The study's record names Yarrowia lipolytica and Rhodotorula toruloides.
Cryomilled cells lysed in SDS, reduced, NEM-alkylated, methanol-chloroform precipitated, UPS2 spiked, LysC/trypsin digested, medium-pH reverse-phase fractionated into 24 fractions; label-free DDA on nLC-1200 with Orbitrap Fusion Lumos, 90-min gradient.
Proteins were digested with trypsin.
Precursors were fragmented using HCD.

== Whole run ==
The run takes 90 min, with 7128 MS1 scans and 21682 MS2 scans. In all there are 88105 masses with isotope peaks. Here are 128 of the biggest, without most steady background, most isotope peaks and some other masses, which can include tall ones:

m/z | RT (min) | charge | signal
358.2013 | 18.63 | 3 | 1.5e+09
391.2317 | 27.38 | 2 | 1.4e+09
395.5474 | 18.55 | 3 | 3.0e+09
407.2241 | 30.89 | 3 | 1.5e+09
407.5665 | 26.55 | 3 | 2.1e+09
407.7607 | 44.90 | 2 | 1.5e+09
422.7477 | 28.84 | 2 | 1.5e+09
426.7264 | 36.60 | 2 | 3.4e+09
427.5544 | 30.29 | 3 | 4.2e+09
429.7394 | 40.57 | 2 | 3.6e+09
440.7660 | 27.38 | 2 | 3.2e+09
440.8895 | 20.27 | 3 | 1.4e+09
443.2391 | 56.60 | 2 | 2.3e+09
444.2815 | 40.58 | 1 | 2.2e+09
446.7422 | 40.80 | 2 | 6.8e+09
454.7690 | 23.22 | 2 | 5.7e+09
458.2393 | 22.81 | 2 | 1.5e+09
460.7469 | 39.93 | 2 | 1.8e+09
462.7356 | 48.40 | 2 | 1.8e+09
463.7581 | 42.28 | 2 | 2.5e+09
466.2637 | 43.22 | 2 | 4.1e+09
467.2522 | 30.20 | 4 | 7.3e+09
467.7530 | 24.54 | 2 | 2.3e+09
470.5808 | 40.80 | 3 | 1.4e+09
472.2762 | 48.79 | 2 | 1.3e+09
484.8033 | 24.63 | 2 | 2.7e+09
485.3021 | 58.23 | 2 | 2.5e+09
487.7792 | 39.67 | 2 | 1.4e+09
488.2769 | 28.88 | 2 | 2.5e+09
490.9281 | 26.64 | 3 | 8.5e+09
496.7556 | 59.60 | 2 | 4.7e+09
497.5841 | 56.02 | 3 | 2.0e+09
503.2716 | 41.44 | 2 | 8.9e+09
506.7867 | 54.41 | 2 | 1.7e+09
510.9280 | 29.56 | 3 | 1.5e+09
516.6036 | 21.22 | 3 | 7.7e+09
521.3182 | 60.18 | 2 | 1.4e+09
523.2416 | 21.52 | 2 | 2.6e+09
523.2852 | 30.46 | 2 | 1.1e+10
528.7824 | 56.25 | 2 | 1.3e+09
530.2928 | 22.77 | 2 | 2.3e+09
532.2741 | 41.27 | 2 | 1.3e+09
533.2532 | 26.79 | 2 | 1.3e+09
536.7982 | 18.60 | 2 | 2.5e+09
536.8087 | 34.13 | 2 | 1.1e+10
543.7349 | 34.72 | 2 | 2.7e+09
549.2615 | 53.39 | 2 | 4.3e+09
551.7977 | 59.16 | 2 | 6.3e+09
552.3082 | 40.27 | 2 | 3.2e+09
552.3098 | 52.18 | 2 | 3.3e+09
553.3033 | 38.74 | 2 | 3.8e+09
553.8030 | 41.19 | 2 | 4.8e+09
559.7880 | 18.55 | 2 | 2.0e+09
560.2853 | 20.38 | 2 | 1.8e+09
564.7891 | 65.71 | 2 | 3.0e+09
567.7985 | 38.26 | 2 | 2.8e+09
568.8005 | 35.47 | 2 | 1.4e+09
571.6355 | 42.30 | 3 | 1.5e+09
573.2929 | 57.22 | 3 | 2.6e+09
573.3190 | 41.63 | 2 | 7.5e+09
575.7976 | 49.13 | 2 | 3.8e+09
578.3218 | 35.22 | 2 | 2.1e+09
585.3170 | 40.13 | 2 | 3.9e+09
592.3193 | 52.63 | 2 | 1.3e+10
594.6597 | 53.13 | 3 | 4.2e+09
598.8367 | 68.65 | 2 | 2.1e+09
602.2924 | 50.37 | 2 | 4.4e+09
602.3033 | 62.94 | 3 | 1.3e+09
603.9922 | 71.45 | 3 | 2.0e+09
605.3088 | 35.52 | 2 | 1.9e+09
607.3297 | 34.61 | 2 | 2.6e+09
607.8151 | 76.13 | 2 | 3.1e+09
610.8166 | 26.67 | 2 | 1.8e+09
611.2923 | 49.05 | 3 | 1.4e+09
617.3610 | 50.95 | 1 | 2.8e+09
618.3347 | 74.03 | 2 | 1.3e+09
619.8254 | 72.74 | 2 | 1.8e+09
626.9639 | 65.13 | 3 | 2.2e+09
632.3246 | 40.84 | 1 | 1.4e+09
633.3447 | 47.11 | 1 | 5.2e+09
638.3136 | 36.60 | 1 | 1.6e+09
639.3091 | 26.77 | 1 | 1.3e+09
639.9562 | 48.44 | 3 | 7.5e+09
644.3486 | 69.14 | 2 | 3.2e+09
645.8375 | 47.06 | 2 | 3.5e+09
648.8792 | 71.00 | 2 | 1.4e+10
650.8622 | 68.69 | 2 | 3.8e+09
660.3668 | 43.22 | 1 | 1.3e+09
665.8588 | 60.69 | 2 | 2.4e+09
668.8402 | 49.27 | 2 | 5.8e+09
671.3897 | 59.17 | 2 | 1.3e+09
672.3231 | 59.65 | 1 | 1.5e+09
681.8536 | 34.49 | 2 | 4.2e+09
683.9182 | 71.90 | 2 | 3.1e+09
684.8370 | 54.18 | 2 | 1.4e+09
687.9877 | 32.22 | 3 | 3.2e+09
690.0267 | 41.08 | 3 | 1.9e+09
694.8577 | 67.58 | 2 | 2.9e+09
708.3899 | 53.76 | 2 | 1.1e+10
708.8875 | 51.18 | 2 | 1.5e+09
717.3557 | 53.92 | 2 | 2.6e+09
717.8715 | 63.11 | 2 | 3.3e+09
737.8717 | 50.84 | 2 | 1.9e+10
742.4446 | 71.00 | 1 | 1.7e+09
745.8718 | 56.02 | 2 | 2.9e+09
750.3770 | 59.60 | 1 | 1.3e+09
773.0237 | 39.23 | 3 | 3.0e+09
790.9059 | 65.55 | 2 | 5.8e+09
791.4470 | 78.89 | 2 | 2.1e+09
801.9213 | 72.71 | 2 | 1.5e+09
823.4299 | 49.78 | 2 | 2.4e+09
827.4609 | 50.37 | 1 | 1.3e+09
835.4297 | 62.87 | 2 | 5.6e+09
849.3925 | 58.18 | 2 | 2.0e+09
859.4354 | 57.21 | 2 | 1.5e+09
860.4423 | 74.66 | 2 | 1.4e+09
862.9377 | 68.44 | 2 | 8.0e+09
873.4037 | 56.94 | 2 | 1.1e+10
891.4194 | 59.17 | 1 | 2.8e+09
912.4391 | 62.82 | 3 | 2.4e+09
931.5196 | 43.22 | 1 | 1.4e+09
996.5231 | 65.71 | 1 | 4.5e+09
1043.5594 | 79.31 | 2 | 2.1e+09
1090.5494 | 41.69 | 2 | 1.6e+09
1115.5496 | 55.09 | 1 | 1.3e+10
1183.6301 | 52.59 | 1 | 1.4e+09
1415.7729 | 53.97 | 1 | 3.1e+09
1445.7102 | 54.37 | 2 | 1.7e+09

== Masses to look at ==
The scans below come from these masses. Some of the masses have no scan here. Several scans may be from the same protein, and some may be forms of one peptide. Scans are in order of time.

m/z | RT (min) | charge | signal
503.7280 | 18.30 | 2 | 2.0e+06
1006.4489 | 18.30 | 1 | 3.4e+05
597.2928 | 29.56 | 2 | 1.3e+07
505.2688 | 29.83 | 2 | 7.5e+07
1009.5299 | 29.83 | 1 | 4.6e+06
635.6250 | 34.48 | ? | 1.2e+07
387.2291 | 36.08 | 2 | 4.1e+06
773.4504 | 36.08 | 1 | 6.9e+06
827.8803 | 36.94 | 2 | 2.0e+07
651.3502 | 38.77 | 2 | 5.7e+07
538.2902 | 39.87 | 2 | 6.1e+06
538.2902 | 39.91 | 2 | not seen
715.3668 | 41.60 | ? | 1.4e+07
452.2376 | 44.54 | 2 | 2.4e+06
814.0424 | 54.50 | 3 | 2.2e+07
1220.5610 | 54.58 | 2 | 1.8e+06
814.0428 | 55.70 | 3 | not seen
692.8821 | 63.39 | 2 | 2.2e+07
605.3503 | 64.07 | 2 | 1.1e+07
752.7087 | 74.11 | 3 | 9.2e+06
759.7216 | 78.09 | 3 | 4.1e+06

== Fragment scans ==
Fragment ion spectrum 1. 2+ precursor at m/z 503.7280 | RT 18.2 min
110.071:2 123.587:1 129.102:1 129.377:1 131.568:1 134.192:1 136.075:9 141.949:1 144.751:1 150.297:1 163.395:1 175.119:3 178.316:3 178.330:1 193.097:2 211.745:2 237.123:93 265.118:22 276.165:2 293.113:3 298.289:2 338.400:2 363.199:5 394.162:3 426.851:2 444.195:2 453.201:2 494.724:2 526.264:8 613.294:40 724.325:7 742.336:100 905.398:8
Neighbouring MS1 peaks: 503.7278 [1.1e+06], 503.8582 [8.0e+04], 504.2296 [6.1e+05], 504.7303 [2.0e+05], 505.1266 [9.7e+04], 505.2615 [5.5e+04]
Best match: TYESYSTR
Assignment confidence: very strong, 99%
Protein: Pre-mRNA processing factor 3 (PRP3)-domain containing protein (AAT19DRAFT_13441, A0A2T0AEI5)
Assignments: imm Y = 136.075, y1 = 175.119, a2 = 237.123, b2 = 265.118, y2 = 276.165, YE internal = 293.113, y3 = 363.199, b3 = 394.162, y7-H2O++ = 444.195, y7++ = 453.201, p-H2O++ = 494.724, y4 = 526.264, y5 = 613.294, y6-H2O = 724.325, y6 = 742.336, y7 = 905.398

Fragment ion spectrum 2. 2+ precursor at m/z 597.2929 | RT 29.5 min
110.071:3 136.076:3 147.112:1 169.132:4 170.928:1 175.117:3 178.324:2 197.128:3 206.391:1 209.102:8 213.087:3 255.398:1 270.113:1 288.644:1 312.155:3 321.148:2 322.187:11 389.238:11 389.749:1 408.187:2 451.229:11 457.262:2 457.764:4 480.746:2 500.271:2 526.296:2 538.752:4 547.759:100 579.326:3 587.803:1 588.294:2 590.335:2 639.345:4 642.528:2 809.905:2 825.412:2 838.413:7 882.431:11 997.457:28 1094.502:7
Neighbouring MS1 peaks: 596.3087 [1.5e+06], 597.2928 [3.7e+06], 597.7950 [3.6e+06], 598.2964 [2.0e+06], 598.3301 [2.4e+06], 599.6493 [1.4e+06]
Best match: VPDGGETTVYR
Assignment confidence: very strong, 99%
Protein: Threonine--tRNA ligase, cytoplasmic (AAT19DRAFT_15848, A0A2T0A512)
Assignments: imm Y = 136.076, a2 = 169.132, y1 = 175.117, b2 = 197.128, PD internal = 213.087, b3 = 312.155, b5-H2O = 408.187, y10-H2O++ = 538.752, y10++ = 547.759, y5 = 639.345, y7 = 825.412, y8 = 882.431, y9 = 997.457, y10 = 1094.502

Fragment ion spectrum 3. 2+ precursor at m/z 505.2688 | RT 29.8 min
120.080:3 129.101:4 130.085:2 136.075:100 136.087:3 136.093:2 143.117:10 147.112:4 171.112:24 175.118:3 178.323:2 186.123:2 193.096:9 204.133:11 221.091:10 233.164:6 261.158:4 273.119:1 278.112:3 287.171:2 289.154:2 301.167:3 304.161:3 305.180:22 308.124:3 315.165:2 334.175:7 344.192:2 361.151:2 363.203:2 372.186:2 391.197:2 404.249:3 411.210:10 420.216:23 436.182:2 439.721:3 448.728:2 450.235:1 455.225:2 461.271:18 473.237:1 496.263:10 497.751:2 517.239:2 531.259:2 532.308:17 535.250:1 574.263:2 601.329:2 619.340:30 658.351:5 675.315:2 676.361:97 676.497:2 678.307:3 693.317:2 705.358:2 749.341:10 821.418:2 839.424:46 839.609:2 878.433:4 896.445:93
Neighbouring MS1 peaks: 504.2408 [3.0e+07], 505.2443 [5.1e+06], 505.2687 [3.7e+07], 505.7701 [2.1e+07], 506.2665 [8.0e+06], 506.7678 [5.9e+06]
Best match: LGYGSAGVTGK
Assignment confidence: very strong, 99%
Protein: Pre-mRNA processing factor 3 (PRP3)-domain containing protein (AAT19DRAFT_13441, A0A2T0AEI5)
Assignments: y1-H2O = 129.101, y1-NH3 = 130.085, imm Y = 136.075, a2 = 143.117, y1 = 147.112, b2 = 171.112, y2-H2O = 186.123, GY-CO internal = 193.096, y2 = 204.133, GY internal = 221.091, GSAG internal = 273.119, GYG internal = 278.112, y3-H2O = 287.171, y7-H2O++ = 301.167, y3 = 305.180, YGS internal = 308.124, SAGV internal = 315.165, b3 = 334.175, a4 = 363.203, b4 = 391.197, y4 = 404.249, y9-H2O++ = 411.210, y9++ = 420.216, y10-H2O++ = 439.721, y10++ = 448.728, y5 = 461.271, p-H2O++ = 496.263, b6-H2O = 531.259, y6 = 532.308, y7-H2O = 601.329, y7 = 619.340, y8-H2O = 658.351, y8 = 676.361, b8 = 705.358, y9-H2O = 821.418, y9 = 839.424, y10-H2O = 878.433, y10 = 896.445

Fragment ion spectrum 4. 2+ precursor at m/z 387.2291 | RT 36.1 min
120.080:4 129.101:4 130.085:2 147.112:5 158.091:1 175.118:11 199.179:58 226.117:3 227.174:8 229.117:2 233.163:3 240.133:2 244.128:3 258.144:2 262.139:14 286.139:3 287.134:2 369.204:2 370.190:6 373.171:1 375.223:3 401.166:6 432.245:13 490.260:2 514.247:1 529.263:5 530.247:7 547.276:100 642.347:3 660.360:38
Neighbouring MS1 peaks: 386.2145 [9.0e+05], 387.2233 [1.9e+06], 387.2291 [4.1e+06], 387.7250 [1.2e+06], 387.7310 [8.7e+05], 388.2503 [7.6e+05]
Best match: ILGSVER
Assignment confidence: strong, 95%
Protein: Threonine--tRNA ligase, cytoplasmic (AAT19DRAFT_15848, A0A2T0A512)
Assignments: y1-NH3 = 158.091, y1 = 175.118, a2 = 199.179, GSV-H2O internal = 226.117, b2 = 227.174, VE internal = 229.117, LGS-H2O internal = 240.133, GSV internal = 244.128, LGS internal = 258.144, y2-NH3 = 287.134, GSVE internal = 373.171, y4 = 490.260, y5-H2O = 529.263, y5-NH3 = 530.247, y5 = 547.276, y6-H2O = 642.347, y6 = 660.360

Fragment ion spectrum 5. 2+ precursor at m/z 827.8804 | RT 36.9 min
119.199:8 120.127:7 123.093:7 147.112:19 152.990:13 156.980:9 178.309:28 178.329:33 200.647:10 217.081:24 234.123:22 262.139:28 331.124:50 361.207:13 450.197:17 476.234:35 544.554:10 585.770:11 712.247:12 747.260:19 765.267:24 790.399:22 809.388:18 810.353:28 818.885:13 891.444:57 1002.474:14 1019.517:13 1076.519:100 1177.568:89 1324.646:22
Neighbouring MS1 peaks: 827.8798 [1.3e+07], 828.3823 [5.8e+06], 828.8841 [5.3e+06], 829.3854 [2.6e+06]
Best match: TDNFTGQTNTVDVDK
Assignment confidence: very strong, 99%
Protein: Uncharacterized protein (FGENESH: predicted gene_17.207, A0A0K3CR62)
Assignments: y1 = 147.112, b2 = 217.081, y2 = 262.139, b3 = 331.124, y3 = 361.207, y4 = 476.234, y7 = 790.399, p-H2O++ = 818.885, y8 = 891.444, y9-NH3 = 1002.474, y10 = 1076.519, y11 = 1177.568, y12 = 1324.646

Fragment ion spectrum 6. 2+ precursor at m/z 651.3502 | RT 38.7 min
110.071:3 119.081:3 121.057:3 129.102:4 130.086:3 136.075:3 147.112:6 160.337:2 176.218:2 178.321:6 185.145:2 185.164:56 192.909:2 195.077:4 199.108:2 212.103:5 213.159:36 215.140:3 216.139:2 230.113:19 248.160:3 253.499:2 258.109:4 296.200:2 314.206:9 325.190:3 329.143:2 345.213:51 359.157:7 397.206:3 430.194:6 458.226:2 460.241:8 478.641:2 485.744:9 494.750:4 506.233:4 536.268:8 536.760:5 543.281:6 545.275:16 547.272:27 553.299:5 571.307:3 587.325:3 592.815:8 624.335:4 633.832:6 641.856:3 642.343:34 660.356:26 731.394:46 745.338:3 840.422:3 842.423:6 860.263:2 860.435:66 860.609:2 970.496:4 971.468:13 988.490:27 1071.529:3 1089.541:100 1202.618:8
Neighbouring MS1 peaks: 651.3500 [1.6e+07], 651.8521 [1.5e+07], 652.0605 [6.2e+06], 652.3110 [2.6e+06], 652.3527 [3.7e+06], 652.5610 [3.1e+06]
Best match: VLTQEAISDPTK
Assignment confidence: very strong, 99%
Protein: Pre-mRNA processing factor 3 (PRP3)-domain containing protein (AAT19DRAFT_13441, A0A2T0AEI5)
Assignments: y1-H2O = 129.102, y1-NH3 = 130.086, y1 = 147.112, a2 = 185.164, PT internal = 199.108, TQ-H2O internal = 212.103, b2 = 213.159, LT internal = 215.140, TQ internal = 230.113, y2 = 248.160, QE internal = 258.109, b3-H2O = 296.200, b3 = 314.206, QEA internal = 329.143, y3 = 345.213, TQE internal = 359.157, TQEA internal = 430.194, y4 = 460.241, y9-H2O++ = 485.744, y9++ = 494.750, y10-H2O++ = 536.268, y10-NH3++ = 536.760, y10++ = 545.275, y5 = 547.272, b5-H2O = 553.299, b5 = 571.307, y11-H2O++ = 592.815, b6-H2O = 624.335, b6 = 642.343, y6 = 660.356, y7 = 731.394, y8-H2O = 842.423, y8 = 860.435, y9-NH3 = 971.468, y9 = 988.490, y10-H2O = 1071.529, y10 = 1089.541, y11 = 1202.618

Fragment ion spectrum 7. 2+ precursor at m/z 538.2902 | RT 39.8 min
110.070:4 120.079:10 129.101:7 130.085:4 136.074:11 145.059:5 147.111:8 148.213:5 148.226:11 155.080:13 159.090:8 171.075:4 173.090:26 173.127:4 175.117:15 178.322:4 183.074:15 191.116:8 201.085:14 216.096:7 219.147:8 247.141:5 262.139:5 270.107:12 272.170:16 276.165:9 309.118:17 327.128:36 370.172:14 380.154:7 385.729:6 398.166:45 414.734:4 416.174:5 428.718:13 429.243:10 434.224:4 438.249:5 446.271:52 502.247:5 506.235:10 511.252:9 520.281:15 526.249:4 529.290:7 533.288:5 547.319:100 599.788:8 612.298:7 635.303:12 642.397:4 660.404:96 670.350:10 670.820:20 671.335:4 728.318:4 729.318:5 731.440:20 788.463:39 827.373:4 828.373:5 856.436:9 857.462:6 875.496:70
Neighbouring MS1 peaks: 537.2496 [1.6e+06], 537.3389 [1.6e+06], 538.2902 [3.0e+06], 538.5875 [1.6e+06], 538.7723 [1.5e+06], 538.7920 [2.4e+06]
Best match: EASGALTGLTR
Assignment confidence: very strong, 99%
Protein: Threonine--tRNA ligase, cytoplasmic (AAT19DRAFT_15848, A0A2T0A512)
Assignments: SG internal = 145.059, a2 = 173.090, y1 = 175.117, b2-H2O = 183.074, b2 = 201.085, ASG internal = 216.096, b3-H2O = 270.107, y2 = 276.165, b4-H2O = 327.128, y8-H2O++ = 385.729, b5-H2O = 398.166, b5 = 416.174, y4-NH3 = 429.243, y9++ = 438.249, y4 = 446.271, b6-H2O = 511.252, p-H2O++ = 529.290, y5 = 547.319, b7-H2O = 612.298, y6-H2O = 642.397, y6 = 660.404, y7 = 731.440, y8 = 788.463, y9 = 875.496

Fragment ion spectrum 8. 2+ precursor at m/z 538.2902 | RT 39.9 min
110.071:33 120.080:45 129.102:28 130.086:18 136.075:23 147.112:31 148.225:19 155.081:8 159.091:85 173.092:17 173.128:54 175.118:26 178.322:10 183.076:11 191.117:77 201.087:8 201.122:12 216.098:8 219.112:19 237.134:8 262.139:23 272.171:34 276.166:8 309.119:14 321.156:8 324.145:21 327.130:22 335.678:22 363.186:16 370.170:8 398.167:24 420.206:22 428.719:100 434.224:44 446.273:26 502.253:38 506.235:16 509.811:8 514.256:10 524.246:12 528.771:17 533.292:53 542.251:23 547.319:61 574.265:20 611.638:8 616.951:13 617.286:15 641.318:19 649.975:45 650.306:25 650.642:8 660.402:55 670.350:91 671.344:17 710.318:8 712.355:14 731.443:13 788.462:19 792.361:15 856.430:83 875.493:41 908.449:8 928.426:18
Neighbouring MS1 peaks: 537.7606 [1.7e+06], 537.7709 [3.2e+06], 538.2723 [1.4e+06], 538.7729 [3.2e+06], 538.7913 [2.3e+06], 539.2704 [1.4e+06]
Same precursor as scan 7 and at about the same time. The peaks in common include that scan's y1, y2, y4, y5, y6, y7, y8 and y9.
Best match: EASGALTGLTR
Assignment confidence: very strong, 99%
Protein: Threonine--tRNA ligase, cytoplasmic (AAT19DRAFT_15848, A0A2T0A512)
Assignments: a2 = 173.092, y1 = 175.118, b2-H2O = 183.076, b2 = 201.087, y2 = 276.166, b4-H2O = 327.130, b5-H2O = 398.167, y4 = 446.273, y5 = 547.319, y6 = 660.402, y7 = 731.443, y8 = 788.462, y9 = 875.493

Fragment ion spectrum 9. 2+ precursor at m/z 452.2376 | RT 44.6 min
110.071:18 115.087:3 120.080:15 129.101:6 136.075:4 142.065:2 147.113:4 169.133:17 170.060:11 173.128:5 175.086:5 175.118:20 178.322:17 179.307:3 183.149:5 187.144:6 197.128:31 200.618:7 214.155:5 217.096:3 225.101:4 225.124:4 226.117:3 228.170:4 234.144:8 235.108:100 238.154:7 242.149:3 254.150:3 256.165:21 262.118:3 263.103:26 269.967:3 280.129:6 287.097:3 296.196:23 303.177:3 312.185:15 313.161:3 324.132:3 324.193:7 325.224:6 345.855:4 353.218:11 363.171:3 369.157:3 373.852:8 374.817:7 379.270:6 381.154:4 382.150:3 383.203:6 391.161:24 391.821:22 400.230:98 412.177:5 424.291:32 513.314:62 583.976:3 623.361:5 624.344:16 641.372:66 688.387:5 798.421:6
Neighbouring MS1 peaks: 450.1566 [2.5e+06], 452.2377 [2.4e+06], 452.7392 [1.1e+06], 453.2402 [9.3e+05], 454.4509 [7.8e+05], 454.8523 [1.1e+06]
Best match: DFQLPQR
Assignment confidence: very strong, 99%
Protein: Threonine--tRNA ligase, cytoplasmic (AAT19DRAFT_15848, A0A2T0A512)
Assignments: imm F = 120.080, y1 = 175.118, QL-CO internal = 214.155, PQ internal = 226.117, a2 = 235.108, QL internal = 242.149, b2 = 263.103, y2 = 303.177, y3-NH3 = 383.203, b3 = 391.161, y3 = 400.230, y4 = 513.314, y5-NH3 = 624.344, y5 = 641.372

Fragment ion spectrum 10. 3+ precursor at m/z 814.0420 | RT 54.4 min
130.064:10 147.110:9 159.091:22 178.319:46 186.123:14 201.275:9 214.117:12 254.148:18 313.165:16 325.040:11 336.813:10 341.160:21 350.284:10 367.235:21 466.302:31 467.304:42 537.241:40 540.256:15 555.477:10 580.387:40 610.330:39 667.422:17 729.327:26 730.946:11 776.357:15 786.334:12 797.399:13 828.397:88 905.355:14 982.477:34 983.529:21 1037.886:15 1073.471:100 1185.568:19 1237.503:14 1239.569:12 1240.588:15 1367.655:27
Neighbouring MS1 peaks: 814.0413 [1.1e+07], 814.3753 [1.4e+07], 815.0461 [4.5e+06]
Best match: RWEAGEVPGWAQPAEEDEQQK
Assignment confidence: strong, 90%
Protein: BY PROTMAP: gi|647398855|emb|CDR43090.1| RHTO0S07e08196g1_1 [Rhodosporidium toruloides] (FGENESH: predicted gene_7.271, A0A0K3CHQ9)
Assignments: y1 = 147.110, imm W = 159.091, VPG internal = 254.148, PGW internal = 341.160, y9++ = 537.241, PGWAQ internal = 540.256, b6 = 729.327, y6 = 776.357, b7 = 828.397, b9 = 982.477, y9 = 1073.471, b11 = 1239.569, b12 = 1367.655

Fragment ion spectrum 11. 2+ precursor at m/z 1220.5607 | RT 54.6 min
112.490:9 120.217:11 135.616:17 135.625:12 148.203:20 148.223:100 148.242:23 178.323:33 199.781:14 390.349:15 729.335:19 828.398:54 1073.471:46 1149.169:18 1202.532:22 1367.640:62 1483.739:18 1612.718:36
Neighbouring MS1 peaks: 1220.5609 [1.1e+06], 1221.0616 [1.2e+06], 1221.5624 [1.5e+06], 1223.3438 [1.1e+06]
Same neutral mass as scan 10, in a different charge state and at about the same time. Recurring here: that scan's b6, b7, b12 and y9.
Best match: RWEAGEVPGWAQPAEEDEQQK
Assignment confidence: weak, 60%
Protein: BY PROTMAP: gi|647398855|emb|CDR43090.1| RHTO0S07e08196g1_1 [Rhodosporidium toruloides] (FGENESH: predicted gene_7.271, A0A0K3CHQ9), if the peptide is right
Assignments: b6 = 729.335, b7 = 828.398, y9 = 1073.471, b12 = 1367.640, y14 = 1612.718

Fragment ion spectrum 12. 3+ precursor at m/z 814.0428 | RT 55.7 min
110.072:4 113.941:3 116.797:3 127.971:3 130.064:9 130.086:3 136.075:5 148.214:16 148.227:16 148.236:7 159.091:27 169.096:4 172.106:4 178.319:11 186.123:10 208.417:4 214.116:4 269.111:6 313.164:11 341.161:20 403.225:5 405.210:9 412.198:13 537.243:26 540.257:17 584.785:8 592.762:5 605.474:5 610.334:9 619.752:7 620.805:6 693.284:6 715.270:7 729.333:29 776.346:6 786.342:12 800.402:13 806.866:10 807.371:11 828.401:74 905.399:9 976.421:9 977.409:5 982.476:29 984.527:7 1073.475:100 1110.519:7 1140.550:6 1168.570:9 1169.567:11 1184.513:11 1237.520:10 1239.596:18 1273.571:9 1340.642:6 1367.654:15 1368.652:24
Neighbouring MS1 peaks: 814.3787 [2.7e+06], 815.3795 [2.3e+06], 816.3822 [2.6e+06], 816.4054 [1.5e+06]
The same precursor as scan 10. Shared peaks include that scan's b6, b7, b9, b11, b12, y6, y9 and y9++.
Best match: RWEAGEVPGWAQPAEEDEQQK
Assignment confidence: very strong, 99%
Protein: BY PROTMAP: gi|647398855|emb|CDR43090.1| RHTO0S07e08196g1_1 [Rhodosporidium toruloides] (FGENESH: predicted gene_7.271, A0A0K3CHQ9)
Assignments: y1-NH3 = 130.086, imm W = 159.091, PA internal = 169.096, PGW internal = 341.161, y3 = 403.225, PGWA internal = 412.198, y9++ = 537.243, PGWAQ internal = 540.257, b10++ = 584.785, y10-NH3++ = 592.762, b6 = 729.333, y6 = 776.346, a7 = 800.402, y14++ = 806.866, y14++ isotope = 807.371, b7 = 828.401, y7 = 905.399, y8 = 976.421, b9 = 982.476, y9 = 1073.475, b10 = 1168.570, b10 isotope = 1169.567, y10-NH3 = 1184.513, b11 = 1239.596, b12 = 1367.654, b12 isotope = 1368.652

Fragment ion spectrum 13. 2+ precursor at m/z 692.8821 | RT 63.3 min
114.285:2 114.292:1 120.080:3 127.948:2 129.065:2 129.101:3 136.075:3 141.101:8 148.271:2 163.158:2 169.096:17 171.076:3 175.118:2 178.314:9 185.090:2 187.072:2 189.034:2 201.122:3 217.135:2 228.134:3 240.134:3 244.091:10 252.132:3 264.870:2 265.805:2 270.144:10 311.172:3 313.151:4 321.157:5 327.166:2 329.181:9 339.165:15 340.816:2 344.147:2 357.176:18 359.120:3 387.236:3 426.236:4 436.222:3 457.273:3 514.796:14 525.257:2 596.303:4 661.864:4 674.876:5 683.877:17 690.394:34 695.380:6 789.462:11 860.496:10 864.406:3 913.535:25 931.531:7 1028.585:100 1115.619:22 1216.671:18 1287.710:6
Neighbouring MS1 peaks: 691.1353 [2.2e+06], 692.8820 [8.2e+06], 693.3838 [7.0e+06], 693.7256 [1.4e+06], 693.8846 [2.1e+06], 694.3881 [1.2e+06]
Best match: PATSPAAVPAFLSR
Assignment confidence: very strong, 99%
Protein: Carboxymuconolactone decarboxylase-like domain-containing protein (FGENESH: predicted gene_17.30, A0A0K3CVI4)
Assignments: imm F = 120.080, a2 = 141.101, b2 = 169.096, y1 = 175.118, SP internal = 185.090, LS internal = 201.122, PAA internal = 240.134, b3-H2O = 252.132, b3 = 270.144, SPAA internal = 327.166, a4 = 329.181, b4-H2O = 339.165, b4 = 357.176, b5-H2O = 436.222, y10++ = 514.796, b6 = 525.257, b7 = 596.303, p-H2O++ = 683.877, y6 = 690.394, b8 = 695.380, y7 = 789.462, y8 = 860.496, y9-H2O = 913.535, y9 = 931.531, y10 = 1028.585, y11 = 1115.619, y12 = 1216.671, y13 = 1287.710

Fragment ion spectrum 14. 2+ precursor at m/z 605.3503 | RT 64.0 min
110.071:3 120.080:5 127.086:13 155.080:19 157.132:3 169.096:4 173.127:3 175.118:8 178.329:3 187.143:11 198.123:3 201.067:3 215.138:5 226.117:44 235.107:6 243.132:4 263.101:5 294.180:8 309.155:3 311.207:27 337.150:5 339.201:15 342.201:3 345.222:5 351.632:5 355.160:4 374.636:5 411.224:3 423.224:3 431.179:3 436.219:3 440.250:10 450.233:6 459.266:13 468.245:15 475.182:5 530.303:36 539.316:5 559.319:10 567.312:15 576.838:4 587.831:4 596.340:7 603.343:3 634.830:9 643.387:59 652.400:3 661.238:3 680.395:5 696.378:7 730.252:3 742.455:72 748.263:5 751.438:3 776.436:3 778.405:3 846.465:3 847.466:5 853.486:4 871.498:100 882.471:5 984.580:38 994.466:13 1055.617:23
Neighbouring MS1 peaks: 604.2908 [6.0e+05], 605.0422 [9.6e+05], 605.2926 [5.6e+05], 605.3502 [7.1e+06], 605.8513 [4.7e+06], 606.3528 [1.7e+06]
Best match: GPALEVIANGIR
Assignment confidence: very strong, 99%
Protein: Phosducin domain-containing protein (FGENESH: predicted gene_3.556, A0A0K3C942)
Assignments: a2 = 127.086, b2 = 155.080, PA internal = 169.096, y1 = 175.118, a3 = 198.123, LE-CO internal = 215.138, b3 = 226.117, LE internal = 243.132, a4 = 311.207, b4 = 339.201, LEV internal = 342.201, y3 = 345.222, PALE internal = 411.224, a5 = 440.250, b5-H2O = 450.233, y4 = 459.266, b5 = 468.245, y5 = 530.303, a6 = 539.316, b6 = 567.312, y11++ = 576.838, p-H2O++ = 596.340, y6 = 643.387, a7 = 652.400, b7 = 680.395, y7 = 742.455, b8 = 751.438, b9-H2O = 847.466, y8-H2O = 853.486, y8 = 871.498, y9 = 984.580, y10 = 1055.617

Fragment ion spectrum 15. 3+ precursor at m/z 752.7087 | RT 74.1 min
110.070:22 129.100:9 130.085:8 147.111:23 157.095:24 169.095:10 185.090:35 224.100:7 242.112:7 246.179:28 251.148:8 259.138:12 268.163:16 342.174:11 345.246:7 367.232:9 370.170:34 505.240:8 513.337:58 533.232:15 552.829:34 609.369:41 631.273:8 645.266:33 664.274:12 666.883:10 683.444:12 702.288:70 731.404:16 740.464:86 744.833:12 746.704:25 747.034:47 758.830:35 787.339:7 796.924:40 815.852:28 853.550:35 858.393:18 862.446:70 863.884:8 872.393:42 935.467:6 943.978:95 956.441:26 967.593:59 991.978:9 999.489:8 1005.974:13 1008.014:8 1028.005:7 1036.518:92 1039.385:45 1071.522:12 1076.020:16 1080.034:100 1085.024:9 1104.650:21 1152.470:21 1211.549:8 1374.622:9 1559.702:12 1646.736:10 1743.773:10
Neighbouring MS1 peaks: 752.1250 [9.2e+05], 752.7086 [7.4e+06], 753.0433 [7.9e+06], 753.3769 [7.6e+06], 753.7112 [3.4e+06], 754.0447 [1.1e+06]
Best match: PSGQYMMEDLHNIGGIPAVVK
Assignment confidence: very strong, 99%
Protein: dihydroxy-acid dehydratase (AAT19DRAFT_14626, A0A2T0A8E1)
Assignments: imm H = 110.070, y1-H2O = 129.100, y1-NH3 = 130.085, y1 = 147.111, a2 = 157.095, PA internal = 169.095, b2 = 185.090, b3-H2O = 224.100, b3 = 242.112, y2 = 246.179, LH internal = 251.148, GIP internal = 268.163, a4 = 342.174, y3 = 345.246, PAVV internal = 367.232, b4 = 370.170, a5 = 505.240, y5 = 513.337, b5 = 533.232, y11++ = 552.829, y12++ = 609.369, b11++ = 645.266, b6 = 664.274, y13++ = 666.883, y7 = 683.444, b12++ = 702.288, y14++ = 731.404, y8 = 740.464, p-H2O+++ = 746.704, p-NH3+++ = 747.034, b13++ = 758.830, b14++ = 787.339, y15++ = 796.924, b15++ = 815.852, y9 = 853.550, y16++ = 862.446, b16-NH3++ = 863.884, b16++ = 872.393, y17-NH3++ = 935.467, y17++ = 943.978, b18++ = 956.441, y10 = 967.593, y18-NH3++ = 999.489, b19++ = 1005.974, y18++ = 1008.014, y19-NH3++ = 1028.005, y19++ = 1036.518, b9 = 1039.385, y20-NH3++ = 1071.522, y20++ = 1080.034, y11 = 1104.650, b10 = 1152.470, b16 = 1743.773

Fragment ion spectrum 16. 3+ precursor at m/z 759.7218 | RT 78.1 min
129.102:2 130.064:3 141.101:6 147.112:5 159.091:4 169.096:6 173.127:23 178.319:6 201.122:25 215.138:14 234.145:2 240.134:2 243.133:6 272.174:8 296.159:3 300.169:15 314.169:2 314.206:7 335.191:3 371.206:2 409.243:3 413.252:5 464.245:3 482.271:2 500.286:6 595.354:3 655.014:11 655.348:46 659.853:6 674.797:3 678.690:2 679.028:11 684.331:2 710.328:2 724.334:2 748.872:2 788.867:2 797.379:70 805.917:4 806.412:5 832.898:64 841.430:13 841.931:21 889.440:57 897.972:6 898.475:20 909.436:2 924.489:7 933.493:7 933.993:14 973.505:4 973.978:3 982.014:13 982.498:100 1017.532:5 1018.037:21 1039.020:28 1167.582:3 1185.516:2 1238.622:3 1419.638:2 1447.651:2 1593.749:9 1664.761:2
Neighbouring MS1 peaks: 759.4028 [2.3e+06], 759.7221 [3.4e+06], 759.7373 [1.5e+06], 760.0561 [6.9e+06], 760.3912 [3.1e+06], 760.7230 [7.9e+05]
Best match: TVIWLAPEEANEPFRDYVK
Assignment confidence: very strong, 99%
Protein: Putative tyrosine-protein phosphatase OCA1 (AAT19DRAFT_10238, A0A2T0A046)
Assignments: y1-H2O = 129.102, AP-CO internal = 141.101, y1 = 147.112, imm W = 159.091, AP internal = 169.096, a2 = 173.127, b2 = 201.122, IW-CO internal = 272.174, IW internal = 300.169, b3 = 314.206, WLA internal = 371.206, y3 = 409.243, IWL internal = 413.252, b4-H2O = 482.271, b4 = 500.286, b5-H2O = 595.354, y11++ = 684.331, y13-NH3++ = 788.867, y13++ = 797.379, y14++ = 832.898, y15++ = 889.440, y7 = 924.489, y17++ = 1039.020, y9 = 1167.582, y10 = 1238.622, y13 = 1593.749

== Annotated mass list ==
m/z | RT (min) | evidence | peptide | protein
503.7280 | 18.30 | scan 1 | TYESYSTR | Pre-mRNA processing factor 3 (PRP3)-domain containing protein (A0A2T0AEI5)
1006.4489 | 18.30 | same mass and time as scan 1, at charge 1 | TYESYSTR | Pre-mRNA processing factor 3 (PRP3)-domain containing protein (A0A2T0AEI5)
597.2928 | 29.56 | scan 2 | VPDGGETTVYR | Threonine--tRNA ligase, cytoplasmic (A0A2T0A512)
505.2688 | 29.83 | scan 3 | LGYGSAGVTGK | Pre-mRNA processing factor 3 (PRP3)-domain containing protein (A0A2T0AEI5)
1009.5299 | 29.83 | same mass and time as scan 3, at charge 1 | LGYGSAGVTGK | Pre-mRNA processing factor 3 (PRP3)-domain containing protein (A0A2T0AEI5)
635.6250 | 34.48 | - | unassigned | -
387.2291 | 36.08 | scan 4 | ILGSVER | Threonine--tRNA ligase, cytoplasmic (A0A2T0A512)
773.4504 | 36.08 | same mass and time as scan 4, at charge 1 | ILGSVER | Threonine--tRNA ligase, cytoplasmic (A0A2T0A512)
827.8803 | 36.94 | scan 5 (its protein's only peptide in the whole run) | TDNFTGQTNTVDVDK | Uncharacterized protein (A0A0K3CR62) (rests on one peptide)
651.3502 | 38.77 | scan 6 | VLTQEAISDPTK | Pre-mRNA processing factor 3 (PRP3)-domain containing protein (A0A2T0AEI5)
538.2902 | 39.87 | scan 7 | EASGALTGLTR | Threonine--tRNA ligase, cytoplasmic (A0A2T0A512)
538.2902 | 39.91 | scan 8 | EASGALTGLTR | Threonine--tRNA ligase, cytoplasmic (A0A2T0A512)
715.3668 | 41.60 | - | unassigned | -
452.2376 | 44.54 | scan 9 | DFQLPQR | Threonine--tRNA ligase, cytoplasmic (A0A2T0A512)
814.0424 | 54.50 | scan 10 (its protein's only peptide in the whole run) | RWEAGEVPGWAQPAEEDEQQK | BY PROTMAP: gi|647398855|emb|CDR43090.1| RHTO0S07e08196g1_1 [Rhodosporidium toruloides] (A0A0K3CHQ9) (rests on one peptide)
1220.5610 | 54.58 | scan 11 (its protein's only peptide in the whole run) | RWEAGEVPGWAQPAEEDEQQK (uncertain) | BY PROTMAP: gi|647398855|emb|CDR43090.1| RHTO0S07e08196g1_1 [Rhodosporidium toruloides] (A0A0K3CHQ9), if the peptide is right (rests on one peptide)
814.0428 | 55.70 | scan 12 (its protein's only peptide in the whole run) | RWEAGEVPGWAQPAEEDEQQK | BY PROTMAP: gi|647398855|emb|CDR43090.1| RHTO0S07e08196g1_1 [Rhodosporidium toruloides] (A0A0K3CHQ9) (rests on one peptide)
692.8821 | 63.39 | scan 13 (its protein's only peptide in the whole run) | PATSPAAVPAFLSR | Carboxymuconolactone decarboxylase-like domain-containing protein (A0A0K3CVI4) (rests on one peptide)
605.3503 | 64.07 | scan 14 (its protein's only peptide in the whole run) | GPALEVIANGIR | Phosducin domain-containing protein (A0A0K3C942) (rests on one peptide)
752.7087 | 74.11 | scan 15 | PSGQYMMEDLHNIGGIPAVVK | dihydroxy-acid dehydratase (A0A2T0A8E1)
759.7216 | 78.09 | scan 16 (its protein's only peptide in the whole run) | TVIWLAPEEANEPFRDYVK | Putative tyrosine-protein phosphatase OCA1 (A0A2T0A046) (rests on one peptide)

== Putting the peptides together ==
- Scans 1, 3 and 6: 3 peptides of Pre-mRNA processing factor 3 (PRP3)-domain containing protein (AAT19DRAFT_13441, A0A2T0AEI5). These scans cover residues 248-258, 338-345 and 423-434 of its 642 residues.
- Scans 2, 4, 7, 8 and 9: 4 peptides of Threonine--tRNA ligase, cytoplasmic (AAT19DRAFT_15848, A0A2T0A512). These scans cover residues 291-301, 492-502, 613-619 and 648-654 of its 781 residues.